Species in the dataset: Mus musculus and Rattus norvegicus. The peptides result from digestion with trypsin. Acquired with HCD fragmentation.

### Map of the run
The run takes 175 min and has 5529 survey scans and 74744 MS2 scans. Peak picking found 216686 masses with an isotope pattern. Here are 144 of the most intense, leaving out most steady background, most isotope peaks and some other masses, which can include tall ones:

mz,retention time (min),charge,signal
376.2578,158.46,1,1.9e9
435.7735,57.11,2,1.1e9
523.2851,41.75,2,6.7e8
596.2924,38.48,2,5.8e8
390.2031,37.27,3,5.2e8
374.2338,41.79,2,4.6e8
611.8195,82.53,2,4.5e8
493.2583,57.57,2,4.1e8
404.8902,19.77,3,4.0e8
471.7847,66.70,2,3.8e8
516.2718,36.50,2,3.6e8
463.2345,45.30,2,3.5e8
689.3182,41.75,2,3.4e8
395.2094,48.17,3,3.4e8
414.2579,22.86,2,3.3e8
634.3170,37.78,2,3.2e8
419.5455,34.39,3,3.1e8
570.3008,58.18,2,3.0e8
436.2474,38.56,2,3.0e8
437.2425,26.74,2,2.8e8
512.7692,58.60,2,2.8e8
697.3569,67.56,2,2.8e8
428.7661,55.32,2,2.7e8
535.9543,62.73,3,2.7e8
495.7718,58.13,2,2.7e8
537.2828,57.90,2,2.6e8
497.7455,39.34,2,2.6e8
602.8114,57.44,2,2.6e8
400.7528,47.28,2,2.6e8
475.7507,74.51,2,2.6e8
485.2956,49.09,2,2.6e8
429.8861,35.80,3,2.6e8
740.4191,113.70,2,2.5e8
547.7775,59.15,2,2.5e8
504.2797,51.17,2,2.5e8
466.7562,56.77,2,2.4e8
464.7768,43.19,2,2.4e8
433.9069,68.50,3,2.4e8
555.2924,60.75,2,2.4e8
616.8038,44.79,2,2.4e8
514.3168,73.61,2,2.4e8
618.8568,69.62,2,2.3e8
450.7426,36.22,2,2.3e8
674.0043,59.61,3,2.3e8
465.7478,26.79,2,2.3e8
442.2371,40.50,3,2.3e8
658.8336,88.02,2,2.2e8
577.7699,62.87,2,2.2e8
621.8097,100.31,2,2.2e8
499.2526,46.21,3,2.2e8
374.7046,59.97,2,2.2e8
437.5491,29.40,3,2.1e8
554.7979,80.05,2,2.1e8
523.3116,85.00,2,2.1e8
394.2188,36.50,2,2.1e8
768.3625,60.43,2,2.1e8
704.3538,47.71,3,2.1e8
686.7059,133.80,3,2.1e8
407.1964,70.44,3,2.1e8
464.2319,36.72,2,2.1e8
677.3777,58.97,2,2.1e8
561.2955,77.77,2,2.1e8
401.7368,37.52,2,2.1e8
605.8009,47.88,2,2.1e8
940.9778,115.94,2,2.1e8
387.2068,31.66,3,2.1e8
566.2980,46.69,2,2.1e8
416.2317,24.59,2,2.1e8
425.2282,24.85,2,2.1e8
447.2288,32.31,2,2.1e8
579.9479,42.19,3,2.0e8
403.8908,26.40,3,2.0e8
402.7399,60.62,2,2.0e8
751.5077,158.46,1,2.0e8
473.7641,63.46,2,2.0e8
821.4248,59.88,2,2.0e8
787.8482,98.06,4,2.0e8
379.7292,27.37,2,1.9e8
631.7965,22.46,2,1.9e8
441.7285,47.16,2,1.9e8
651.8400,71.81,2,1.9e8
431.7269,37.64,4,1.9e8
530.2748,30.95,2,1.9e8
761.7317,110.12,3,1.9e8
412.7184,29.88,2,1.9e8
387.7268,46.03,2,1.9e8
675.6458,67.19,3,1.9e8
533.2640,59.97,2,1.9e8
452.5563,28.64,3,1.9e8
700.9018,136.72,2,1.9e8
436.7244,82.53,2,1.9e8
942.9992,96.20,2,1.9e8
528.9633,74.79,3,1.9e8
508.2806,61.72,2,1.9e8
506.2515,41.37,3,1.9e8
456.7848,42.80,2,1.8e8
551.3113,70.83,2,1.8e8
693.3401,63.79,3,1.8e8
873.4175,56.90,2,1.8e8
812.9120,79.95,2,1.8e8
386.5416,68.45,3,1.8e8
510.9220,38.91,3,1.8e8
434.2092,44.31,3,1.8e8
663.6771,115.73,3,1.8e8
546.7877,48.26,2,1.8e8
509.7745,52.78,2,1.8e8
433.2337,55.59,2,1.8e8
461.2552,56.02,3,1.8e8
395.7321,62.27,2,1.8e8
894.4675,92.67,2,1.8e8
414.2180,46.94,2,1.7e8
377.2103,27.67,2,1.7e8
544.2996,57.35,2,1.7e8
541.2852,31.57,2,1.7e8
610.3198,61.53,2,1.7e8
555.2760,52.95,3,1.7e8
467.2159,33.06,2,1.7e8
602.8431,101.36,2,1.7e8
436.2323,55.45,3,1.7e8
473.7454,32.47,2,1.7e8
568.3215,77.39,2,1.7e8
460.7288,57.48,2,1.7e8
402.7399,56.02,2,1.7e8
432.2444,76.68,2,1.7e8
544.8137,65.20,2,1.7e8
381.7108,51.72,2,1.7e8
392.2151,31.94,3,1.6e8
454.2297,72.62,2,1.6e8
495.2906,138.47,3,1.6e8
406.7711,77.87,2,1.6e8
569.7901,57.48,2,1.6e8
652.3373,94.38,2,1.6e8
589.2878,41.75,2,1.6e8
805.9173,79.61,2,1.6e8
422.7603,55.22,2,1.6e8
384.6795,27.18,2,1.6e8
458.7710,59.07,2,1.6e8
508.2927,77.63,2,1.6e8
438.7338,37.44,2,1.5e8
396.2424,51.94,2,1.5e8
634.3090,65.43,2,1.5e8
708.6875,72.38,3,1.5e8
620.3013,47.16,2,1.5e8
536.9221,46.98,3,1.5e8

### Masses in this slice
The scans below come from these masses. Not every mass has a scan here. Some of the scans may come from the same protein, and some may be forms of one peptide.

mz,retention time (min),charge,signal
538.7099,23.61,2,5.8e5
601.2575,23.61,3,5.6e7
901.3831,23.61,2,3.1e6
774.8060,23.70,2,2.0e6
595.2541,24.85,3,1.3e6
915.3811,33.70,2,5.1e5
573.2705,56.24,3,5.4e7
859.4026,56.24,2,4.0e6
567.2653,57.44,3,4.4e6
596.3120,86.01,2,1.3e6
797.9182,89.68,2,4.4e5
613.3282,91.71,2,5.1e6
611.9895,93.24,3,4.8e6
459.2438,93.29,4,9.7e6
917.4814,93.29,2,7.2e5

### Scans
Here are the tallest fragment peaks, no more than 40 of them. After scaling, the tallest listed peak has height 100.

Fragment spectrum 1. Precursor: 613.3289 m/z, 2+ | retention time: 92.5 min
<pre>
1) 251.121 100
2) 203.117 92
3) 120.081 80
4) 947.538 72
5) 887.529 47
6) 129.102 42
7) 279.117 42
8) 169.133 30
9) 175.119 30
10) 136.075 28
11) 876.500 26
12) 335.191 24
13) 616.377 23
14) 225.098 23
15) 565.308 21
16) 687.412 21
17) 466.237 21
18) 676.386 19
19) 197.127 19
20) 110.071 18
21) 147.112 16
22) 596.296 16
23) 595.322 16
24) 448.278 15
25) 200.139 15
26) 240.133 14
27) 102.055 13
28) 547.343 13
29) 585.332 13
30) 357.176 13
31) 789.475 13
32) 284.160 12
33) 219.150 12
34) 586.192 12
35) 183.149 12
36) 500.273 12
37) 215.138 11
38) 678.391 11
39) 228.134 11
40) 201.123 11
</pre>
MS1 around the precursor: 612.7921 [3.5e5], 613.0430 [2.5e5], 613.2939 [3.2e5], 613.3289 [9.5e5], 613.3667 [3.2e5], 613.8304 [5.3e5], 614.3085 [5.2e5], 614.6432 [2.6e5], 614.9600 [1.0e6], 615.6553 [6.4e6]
Ions assigned: 147.112 is y(1) +K; 335.191 is y(3) +TS; 448.278 is y(4) +I; 547.343 is y(5) +V; 676.386 is y(6) +E; 789.475 is y(7) +I; 876.500 is y(8) +S; 947.538 is y(9) +A; 279.117 is b(2) +FM; 129.102 is y(1)-H2O; 251.121 is a(2); 197.127 is int. IT-H2O; 201.123 is int. SI; 215.138 is int. IT; 102.055 is immonium E; 120.081 is immonium F
Candidate: FMASIEVITSK [99%]
From: Sodium/calcium exchanger 2 (Slc8a2, Q8K596)
Probably co-isolated: AAPVSLAGLATVR, charge 2, m/z 613.37; its peaks: 175.119 is y(1); 240.133 is b(3); 616.377 is y(6); 687.412 is y(7); 887.529 is y(9)

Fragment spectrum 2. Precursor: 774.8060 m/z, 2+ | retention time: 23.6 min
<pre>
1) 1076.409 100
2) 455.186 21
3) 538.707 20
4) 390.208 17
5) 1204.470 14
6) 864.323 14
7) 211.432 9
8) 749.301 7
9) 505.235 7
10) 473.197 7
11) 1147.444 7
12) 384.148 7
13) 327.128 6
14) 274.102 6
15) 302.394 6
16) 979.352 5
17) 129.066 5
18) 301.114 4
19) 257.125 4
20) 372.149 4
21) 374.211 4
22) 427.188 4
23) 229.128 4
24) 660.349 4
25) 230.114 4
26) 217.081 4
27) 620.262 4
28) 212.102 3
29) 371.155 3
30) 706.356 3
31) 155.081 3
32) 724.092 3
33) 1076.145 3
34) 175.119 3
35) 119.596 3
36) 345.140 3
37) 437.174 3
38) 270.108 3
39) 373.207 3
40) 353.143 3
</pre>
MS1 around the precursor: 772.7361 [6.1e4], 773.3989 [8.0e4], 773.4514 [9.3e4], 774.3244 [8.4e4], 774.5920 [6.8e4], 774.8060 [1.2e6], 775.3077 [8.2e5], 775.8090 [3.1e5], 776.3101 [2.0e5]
Ions assigned: 175.119 is y(1) +R; 390.208 is y(4) +GAS; 505.235 is y(5) +D; 620.262 is y(6) +D; 749.301 is y(7) +E; 864.323 is y(8) +D; 979.352 is y(9) +D; 1076.409 is y(10) +P; 538.707 is y(10)++; 1147.444 is y(11) +A; 1204.470 is y(12) +G; 129.066 is b(2) +GA; 230.114 is b(3) +T; 345.140 is b(4) +D; 473.197 is b(6) +GA; 212.102 is b(3)-H2O; 327.128 is b(4)-H2O; 384.148 is b(5)-H2O; 455.186 is b(6)-H2O; 217.081 is int. TD; 274.102 is int. TDG
Candidate: GATDGAPDDEDDGASR [99%]
From: Sodium/calcium exchanger 2 (Slc8a2, Q8K596)

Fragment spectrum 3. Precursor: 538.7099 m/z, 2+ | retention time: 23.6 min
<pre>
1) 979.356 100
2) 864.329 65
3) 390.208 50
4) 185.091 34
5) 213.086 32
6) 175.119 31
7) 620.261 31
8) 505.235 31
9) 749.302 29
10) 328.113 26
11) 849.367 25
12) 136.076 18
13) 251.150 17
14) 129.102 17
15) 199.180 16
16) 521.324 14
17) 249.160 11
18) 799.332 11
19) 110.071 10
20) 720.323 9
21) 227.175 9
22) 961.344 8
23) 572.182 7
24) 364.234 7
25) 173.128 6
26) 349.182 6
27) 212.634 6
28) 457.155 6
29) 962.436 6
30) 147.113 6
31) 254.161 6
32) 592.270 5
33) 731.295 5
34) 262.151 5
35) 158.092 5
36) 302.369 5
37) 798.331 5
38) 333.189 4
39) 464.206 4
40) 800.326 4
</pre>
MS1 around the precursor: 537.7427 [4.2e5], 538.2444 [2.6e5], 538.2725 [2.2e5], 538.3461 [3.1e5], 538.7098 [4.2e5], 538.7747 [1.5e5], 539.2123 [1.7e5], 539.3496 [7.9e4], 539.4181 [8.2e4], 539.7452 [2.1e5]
Relative to scan 2, the neutral mass is about 472.19 Da lighter. Recurring here: scan 2's y(1), y(4), y(5), y(6), y(7), y(8) and y(9).
Ions assigned: 175.119 is y(1) +R; 262.151 is y(2) +S; 333.189 is y(3) +A; 390.208 is y(4) +G; 505.235 is y(5) +D; 620.261 is y(6) +D; 749.302 is y(7) +E; 864.329 is y(8) +D; 979.356 is y(9) +D; 213.086 is b(2) +PD; 328.113 is b(3) +D; 457.155 is b(4) +E; 572.182 is b(5) +D; 158.092 is y(1)-NH3; 731.295 is y(7)-H2O; 961.344 is y(9)-H2O; 185.091 is a(2)
Candidate: PDDEDDGASR [99%]
From: Sodium/calcium exchanger 2 (Slc8a2, Q8K596)

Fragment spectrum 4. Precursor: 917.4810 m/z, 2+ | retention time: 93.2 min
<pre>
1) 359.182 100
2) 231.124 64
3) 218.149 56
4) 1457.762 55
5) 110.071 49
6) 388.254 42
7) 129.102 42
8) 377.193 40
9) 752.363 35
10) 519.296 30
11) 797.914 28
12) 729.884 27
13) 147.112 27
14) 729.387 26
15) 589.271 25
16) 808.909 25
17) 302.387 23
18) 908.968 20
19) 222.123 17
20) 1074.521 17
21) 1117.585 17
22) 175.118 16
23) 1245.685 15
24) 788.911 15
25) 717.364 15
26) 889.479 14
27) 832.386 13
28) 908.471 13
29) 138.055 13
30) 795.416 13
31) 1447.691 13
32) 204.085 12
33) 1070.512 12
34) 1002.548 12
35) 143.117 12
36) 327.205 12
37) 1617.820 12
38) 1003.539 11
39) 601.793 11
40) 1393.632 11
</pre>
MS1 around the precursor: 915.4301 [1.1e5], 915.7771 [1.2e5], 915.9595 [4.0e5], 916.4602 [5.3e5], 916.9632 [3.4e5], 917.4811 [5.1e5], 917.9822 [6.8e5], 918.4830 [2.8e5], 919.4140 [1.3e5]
Ions assigned: 147.112 is y(1) +K; 218.149 is y(2) +A; 388.254 is y(4) +GI; 519.296 is y(5) +M; 889.479 is y(8) +EQL; 1117.585 is y(10) +DL; 1245.685 is y(11) +K; 1457.762 is y(13) +PD; 729.387 is y(13)++; 797.914 is y(14)++ +H; 377.193 is b(3) +[-17.0265]-QKH; 589.271 is b(5) +PD; 717.364 is b(6) +K; 832.386 is b(7) +D; 1074.521 is b(9) +LE; 601.793 is b(10)++ +Q; 752.363 is b(13)++ +LMG; 808.909 is b(14)++ +I; 129.102 is y(1)-H2O; 788.911 is y(14)-H2O++; 222.123 is b(2)-H2O; 359.182 is b(3)-H2O; 908.471 is parent-H2O++; 908.968 is parent-NH3++; 110.071 is immonium H; 729.884 is y(13)++ isotope
Candidate: [-17.0265]-QKHPDKDLEQLMGIAK [99%]
From: Sodium/calcium exchanger 2 (Slc8a2, Q8K596)

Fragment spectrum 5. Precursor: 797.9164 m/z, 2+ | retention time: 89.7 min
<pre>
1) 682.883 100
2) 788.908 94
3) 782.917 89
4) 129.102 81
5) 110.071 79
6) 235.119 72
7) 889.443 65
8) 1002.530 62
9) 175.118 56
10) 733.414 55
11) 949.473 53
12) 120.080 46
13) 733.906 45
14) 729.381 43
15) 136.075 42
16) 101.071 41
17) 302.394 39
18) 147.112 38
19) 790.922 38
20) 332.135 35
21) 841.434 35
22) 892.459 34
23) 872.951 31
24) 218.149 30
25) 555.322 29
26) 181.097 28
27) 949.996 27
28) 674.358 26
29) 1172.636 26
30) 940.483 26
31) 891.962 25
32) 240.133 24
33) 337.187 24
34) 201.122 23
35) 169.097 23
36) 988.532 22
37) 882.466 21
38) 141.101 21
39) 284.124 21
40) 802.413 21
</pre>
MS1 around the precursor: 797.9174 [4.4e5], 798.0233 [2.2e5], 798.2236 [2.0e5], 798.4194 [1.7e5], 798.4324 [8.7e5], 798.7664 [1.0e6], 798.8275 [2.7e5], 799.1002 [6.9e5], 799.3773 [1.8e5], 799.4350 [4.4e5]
Against scan 4, the neutral mass is about 239.13 Da lighter. Recurring here: that scan's y(1), y(2) and y(13)++.
Ions assigned: 147.112 is y(1) +K; 218.149 is y(2) +A; 729.381 is y(13)++; 235.119 is b(2) +HP; 129.102 is y(1)-H2O; 201.122 is y(2)-NH3; 332.135 is b(3)-H2O; 788.908 is parent-H2O++; 101.071 is immonium Q; 110.071 is immonium H
Candidate: HPDKDLEQLMGIAK [90%]
From: Sodium/calcium exchanger 2 (Slc8a2, Q8K596)

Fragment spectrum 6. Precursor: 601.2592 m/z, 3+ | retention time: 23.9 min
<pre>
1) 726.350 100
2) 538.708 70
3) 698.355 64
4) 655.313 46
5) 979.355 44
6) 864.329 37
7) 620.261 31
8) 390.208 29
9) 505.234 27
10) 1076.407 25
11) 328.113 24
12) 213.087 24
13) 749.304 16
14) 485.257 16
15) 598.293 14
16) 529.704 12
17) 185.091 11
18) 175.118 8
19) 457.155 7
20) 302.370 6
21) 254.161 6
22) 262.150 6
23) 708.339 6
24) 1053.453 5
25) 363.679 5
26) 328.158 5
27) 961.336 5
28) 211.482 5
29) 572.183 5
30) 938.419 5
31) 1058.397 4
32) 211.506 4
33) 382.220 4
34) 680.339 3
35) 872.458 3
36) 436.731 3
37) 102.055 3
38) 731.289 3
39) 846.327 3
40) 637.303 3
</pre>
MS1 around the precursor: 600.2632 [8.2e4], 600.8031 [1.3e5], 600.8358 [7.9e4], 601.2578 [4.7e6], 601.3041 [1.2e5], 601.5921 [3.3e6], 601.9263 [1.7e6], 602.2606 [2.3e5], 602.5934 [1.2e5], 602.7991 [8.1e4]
Compared with scan 2, this peptide measures about 253.16 Da heavier. Shared peaks include scan 2's y(4), y(5), y(6), y(7), y(8), y(9), y(10) and y(10)++. Shifted by that mass: scan 2's b(2) to 382.220 (b(4) here), b(4) to 598.293 (b(6) here), b(6) to 726.350 (b(8) here).
Ions assigned: 175.118 is y(1) +R; 262.150 is y(2) +S; 390.208 is y(4) +GA; 505.234 is y(5) +D; 620.261 is y(6) +D; 749.304 is y(7) +E; 864.329 is y(8) +D; 979.355 is y(9) +D; 1076.407 is y(10) +P; 538.708 is y(10)++; 254.161 is b(2) +RP; 382.220 is b(4) +GA; 598.293 is b(6) +TD; 655.313 is b(7) +G; 328.158 is b(7)++; 726.350 is b(8) +A; 363.679 is b(8)++; 1053.453 is b(11) +PDD; 731.289 is y(7)-H2O; 846.327 is y(8)-H2O; 961.336 is y(9)-H2O; 1058.397 is y(10)-H2O; 529.704 is y(10)-H2O++; 637.303 is b(7)-H2O; 708.339 is b(8)-H2O; 698.355 is a(8); 185.091 is int. PD-CO; 213.087 is int. PD; 328.113 is int. PDD; 457.155 is int. PDDE; 572.183 is int. PDDED; 102.055 is immonium E
Candidate: RPGATDGAPDDEDDGASR [99%]
From: Sodium/calcium exchanger 2 (Slc8a2, Q8K596)

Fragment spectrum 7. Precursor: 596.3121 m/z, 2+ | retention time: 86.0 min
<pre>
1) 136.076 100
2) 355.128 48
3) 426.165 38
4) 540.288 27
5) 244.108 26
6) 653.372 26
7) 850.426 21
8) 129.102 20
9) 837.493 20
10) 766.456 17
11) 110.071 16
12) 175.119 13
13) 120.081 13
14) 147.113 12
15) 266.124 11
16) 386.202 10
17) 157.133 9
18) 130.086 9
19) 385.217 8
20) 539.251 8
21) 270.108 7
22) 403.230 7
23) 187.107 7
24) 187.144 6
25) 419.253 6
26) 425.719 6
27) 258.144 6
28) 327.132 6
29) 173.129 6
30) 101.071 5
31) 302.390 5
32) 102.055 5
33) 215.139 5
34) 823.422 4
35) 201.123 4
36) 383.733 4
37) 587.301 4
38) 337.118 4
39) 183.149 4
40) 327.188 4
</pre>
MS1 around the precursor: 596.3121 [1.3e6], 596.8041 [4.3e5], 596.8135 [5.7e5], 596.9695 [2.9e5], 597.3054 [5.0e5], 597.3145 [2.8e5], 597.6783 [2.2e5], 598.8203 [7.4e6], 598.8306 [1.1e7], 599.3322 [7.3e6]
Ions assigned: 147.113 is y(1) +K; 403.230 is y(3) +QQ; 540.288 is y(4) +H; 653.372 is y(5) +L; 327.188 is y(5)++; 766.456 is y(6) +L; 383.733 is y(6)++; 837.493 is y(7) +A; 419.253 is y(7)++; 355.128 is b(2) +[+27.9949]-YY; 426.165 is b(3) +A; 539.251 is b(4) +L; 129.102 is y(1)-H2O; 130.086 is y(1)-NH3; 258.144 is y(2)-NH3; 385.217 is y(3)-H2O; 386.202 is y(3)-NH3; 337.118 is b(2)-H2O; 327.132 is a(2); 587.301 is parent-H2O++; 266.124 is int. HQ; 101.071 is immonium Q; 110.071 is immonium H; 136.076 is immonium Y
Candidate: [+27.9949]-YYALLHQQK [85%]
From: Sodium/calcium exchanger 2 (Slc8a2, Q8K596)

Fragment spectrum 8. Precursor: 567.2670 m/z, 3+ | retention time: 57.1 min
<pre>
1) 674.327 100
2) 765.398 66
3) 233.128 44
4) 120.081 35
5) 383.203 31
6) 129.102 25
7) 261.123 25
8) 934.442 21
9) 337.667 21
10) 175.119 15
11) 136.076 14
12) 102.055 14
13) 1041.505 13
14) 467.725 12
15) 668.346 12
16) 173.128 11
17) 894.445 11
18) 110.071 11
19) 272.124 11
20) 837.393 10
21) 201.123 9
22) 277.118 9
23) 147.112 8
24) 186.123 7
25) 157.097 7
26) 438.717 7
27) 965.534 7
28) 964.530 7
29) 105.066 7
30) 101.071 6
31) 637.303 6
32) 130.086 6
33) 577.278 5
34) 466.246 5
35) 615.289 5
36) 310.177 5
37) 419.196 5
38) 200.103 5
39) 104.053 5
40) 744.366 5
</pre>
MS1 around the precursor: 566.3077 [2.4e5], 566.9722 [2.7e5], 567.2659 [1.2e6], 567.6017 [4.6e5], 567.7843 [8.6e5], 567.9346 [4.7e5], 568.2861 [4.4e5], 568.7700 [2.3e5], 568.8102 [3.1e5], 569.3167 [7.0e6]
Ions assigned: 147.112 is y(1) +K; 668.346 is y(7); 765.398 is y(8) +P; 383.203 is y(8)++; 894.445 is y(9) +E; 1041.505 is y(10) +F; 615.289 is y(12)++ +GM; 157.097 is b(2) +VG; 272.124 is b(3) +D; 130.086 is y(1)-NH3; 438.717 is y(9)-H2O++; 129.102 is a(2); 101.071 is immonium Q; 102.055 is immonium E; 104.053 is immonium M; 120.081 is immonium F
Candidate: VGDAQGMFEPD[-18.0106]GGGRPK [80%]
From: Sodium/calcium exchanger 2 (Slc8a2, Q8K596), if the peptide is right

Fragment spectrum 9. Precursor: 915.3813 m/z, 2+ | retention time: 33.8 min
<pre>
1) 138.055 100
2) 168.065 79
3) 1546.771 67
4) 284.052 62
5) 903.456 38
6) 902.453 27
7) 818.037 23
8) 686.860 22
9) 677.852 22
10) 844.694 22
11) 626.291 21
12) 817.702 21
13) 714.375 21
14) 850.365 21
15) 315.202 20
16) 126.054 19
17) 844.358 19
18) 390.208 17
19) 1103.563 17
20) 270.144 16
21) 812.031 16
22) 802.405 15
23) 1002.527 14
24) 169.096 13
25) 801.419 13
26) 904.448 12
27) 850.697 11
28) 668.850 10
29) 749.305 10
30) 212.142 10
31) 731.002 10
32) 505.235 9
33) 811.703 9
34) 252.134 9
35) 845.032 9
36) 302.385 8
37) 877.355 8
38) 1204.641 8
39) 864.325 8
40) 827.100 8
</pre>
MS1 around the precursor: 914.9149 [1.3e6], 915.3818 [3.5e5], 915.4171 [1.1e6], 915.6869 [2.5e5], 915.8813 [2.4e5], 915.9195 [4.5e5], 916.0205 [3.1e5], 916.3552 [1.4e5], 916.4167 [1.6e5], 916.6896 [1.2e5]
Ions assigned: 390.208 is y(4); 505.235 is y(5) +D; 749.305 is y(7) +ED; 864.325 is y(8) +D; 626.291 is b(6)
Candidate: [+27.9949]-RPGATDGAPDDEDDGASR [30%]; RPGAT[+27.9949]DGAPDDEDDGASR [5%]
From: Sodium/calcium exchanger 2 (Slc8a2, Q8K596), if the peptide is right

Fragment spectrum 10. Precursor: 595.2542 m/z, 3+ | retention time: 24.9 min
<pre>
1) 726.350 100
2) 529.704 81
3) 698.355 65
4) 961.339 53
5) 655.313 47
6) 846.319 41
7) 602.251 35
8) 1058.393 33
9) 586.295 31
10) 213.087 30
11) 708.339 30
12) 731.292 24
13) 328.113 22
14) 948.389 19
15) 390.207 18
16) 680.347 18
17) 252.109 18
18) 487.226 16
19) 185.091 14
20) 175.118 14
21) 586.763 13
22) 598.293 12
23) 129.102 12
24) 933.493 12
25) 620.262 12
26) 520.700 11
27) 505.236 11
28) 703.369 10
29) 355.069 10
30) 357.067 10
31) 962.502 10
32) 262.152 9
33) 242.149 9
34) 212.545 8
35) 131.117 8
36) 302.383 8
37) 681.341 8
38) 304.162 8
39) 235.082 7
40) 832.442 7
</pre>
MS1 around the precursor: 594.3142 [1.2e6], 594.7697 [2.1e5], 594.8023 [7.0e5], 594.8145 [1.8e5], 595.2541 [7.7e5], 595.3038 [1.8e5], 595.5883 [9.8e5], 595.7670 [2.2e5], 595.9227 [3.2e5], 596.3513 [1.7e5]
Ions assigned: no ion series assigned
Candidate: unknown

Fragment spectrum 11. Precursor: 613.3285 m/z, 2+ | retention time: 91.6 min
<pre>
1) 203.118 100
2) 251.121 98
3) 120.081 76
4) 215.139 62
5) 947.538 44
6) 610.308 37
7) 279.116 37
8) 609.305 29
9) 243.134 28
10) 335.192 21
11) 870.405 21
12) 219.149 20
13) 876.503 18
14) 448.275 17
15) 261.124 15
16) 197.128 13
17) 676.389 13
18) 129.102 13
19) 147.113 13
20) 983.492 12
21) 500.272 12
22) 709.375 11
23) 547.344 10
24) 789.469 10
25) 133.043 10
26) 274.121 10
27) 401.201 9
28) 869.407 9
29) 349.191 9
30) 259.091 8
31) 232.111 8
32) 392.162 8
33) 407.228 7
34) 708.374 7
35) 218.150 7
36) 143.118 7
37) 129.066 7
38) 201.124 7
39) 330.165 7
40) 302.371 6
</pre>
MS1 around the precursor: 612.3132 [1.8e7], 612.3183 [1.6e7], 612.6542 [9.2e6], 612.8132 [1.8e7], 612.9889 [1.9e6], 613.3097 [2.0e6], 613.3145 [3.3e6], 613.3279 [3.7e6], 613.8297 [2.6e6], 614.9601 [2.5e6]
Same precursor as scan 1. Recurring here: that scan's y(1), y(3), y(4), y(5), y(6), y(7), y(8) and y(9).
Ions assigned: 147.113 is y(1) +K; 335.192 is y(3) +TS; 448.275 is y(4) +I; 547.344 is y(5) +V; 676.389 is y(6) +E; 789.469 is y(7) +I; 876.503 is y(8) +S; 947.538 is y(9) +A; 279.116 is b(2) +FM; 129.102 is y(1)-H2O; 251.121 is a(2); 197.128 is int. IT-H2O; 201.124 is int. SI; 215.139 is int. IT; 243.134 is int. IE; 330.165 is int. SIE; 401.201 is int. ASIE; 120.081 is immonium F
Candidate: FMASIEVITSK [99%]
From: Sodium/calcium exchanger 2 (Slc8a2, Q8K596)

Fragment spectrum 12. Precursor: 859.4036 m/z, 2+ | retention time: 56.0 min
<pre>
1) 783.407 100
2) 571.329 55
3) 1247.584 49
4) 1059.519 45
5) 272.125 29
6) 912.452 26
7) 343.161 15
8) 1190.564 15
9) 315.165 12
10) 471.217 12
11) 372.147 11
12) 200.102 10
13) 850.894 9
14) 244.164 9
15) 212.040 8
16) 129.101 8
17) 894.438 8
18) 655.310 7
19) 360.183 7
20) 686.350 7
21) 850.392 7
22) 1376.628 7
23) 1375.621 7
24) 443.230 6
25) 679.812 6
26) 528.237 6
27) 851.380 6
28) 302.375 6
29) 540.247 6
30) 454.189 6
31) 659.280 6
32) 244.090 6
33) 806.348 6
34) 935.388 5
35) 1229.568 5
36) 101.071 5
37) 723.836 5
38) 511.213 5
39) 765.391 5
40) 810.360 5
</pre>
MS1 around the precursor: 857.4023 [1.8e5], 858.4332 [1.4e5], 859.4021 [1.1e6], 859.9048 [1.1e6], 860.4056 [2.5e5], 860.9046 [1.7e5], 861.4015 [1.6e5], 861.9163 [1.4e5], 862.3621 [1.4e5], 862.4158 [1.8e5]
Ions assigned: 244.164 is y(2) +PK; 571.329 is y(6); 686.350 is y(7) +D; 783.407 is y(8) +P; 912.452 is y(9) +E; 1059.519 is y(10) +F; 1190.564 is y(11) +M; 1247.584 is y(12) +G; 1375.621 is y(13) +Q; 723.836 is y(14)++ +A; 272.125 is b(3) +VGD; 343.161 is b(4) +A; 471.217 is b(5) +Q; 528.237 is b(6) +G; 659.280 is b(7) +M; 806.348 is b(8) +F; 935.388 is b(9) +E; 765.391 is y(8)-H2O; 894.438 is y(9)-H2O; 1229.568 is y(12)-H2O; 679.812 is y(13)-NH3++; 454.189 is b(5)-NH3; 511.213 is b(6)-NH3; 129.101 is a(2); 315.165 is a(4); 443.230 is a(5); 850.392 is parent-H2O++; 850.894 is parent-NH3++; 200.102 is int. AQ; 244.090 is int. GDA; 372.147 is int. GDAQ; 540.247 is int. PDGGGR; 101.071 is immonium Q; 1376.628 is y(13) isotope
Candidate: VGDAQGMFEPDGGGRPK [99%]
From: Sodium/calcium exchanger 2 (Slc8a2, Q8K596)

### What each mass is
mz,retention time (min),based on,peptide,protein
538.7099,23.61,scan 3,PDDEDDGASR,Slc8a2
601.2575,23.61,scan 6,RPGATDGAPDDEDDGASR,Slc8a2
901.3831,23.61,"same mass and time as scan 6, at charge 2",RPGATDGAPDDEDDGASR,Slc8a2
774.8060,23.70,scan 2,GATDGAPDDEDDGASR,Slc8a2
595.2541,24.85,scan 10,unassigned,-
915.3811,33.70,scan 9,[+27.9949]-RPGATDGAPDDEDDGASR (only a guess),"Slc8a2, if the peptide is right"
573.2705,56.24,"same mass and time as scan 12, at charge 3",VGDAQGMFEPDGGGRPK,Slc8a2
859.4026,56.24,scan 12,VGDAQGMFEPDGGGRPK,Slc8a2
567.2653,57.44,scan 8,VGDAQGMFEPD[-18.0106]GGGRPK (uncertain),"Slc8a2, if the peptide is right"
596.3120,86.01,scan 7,[+27.9949]-YYALLHQQK,Slc8a2
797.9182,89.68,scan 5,HPDKDLEQLMGIAK,Slc8a2
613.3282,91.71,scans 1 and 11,FMASIEVITSK,Slc8a2
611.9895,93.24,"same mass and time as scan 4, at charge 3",[-17.0265]-QKHPDKDLEQLMGIAK,Slc8a2
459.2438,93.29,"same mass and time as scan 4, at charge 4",[-17.0265]-QKHPDKDLEQLMGIAK,Slc8a2
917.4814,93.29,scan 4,[-17.0265]-QKHPDKDLEQLMGIAK,Slc8a2

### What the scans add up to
- Scans 1, 2, 3, 4, 5, 6, 7, 11 and 12: 8 peptides of Sodium/calcium exchanger 2 (Slc8a2, Q8K596). These scans cover residues 93-103, 324-348, 378-395 and 487-503 of its 921 residues. Scans 8 and 9 may belong here too.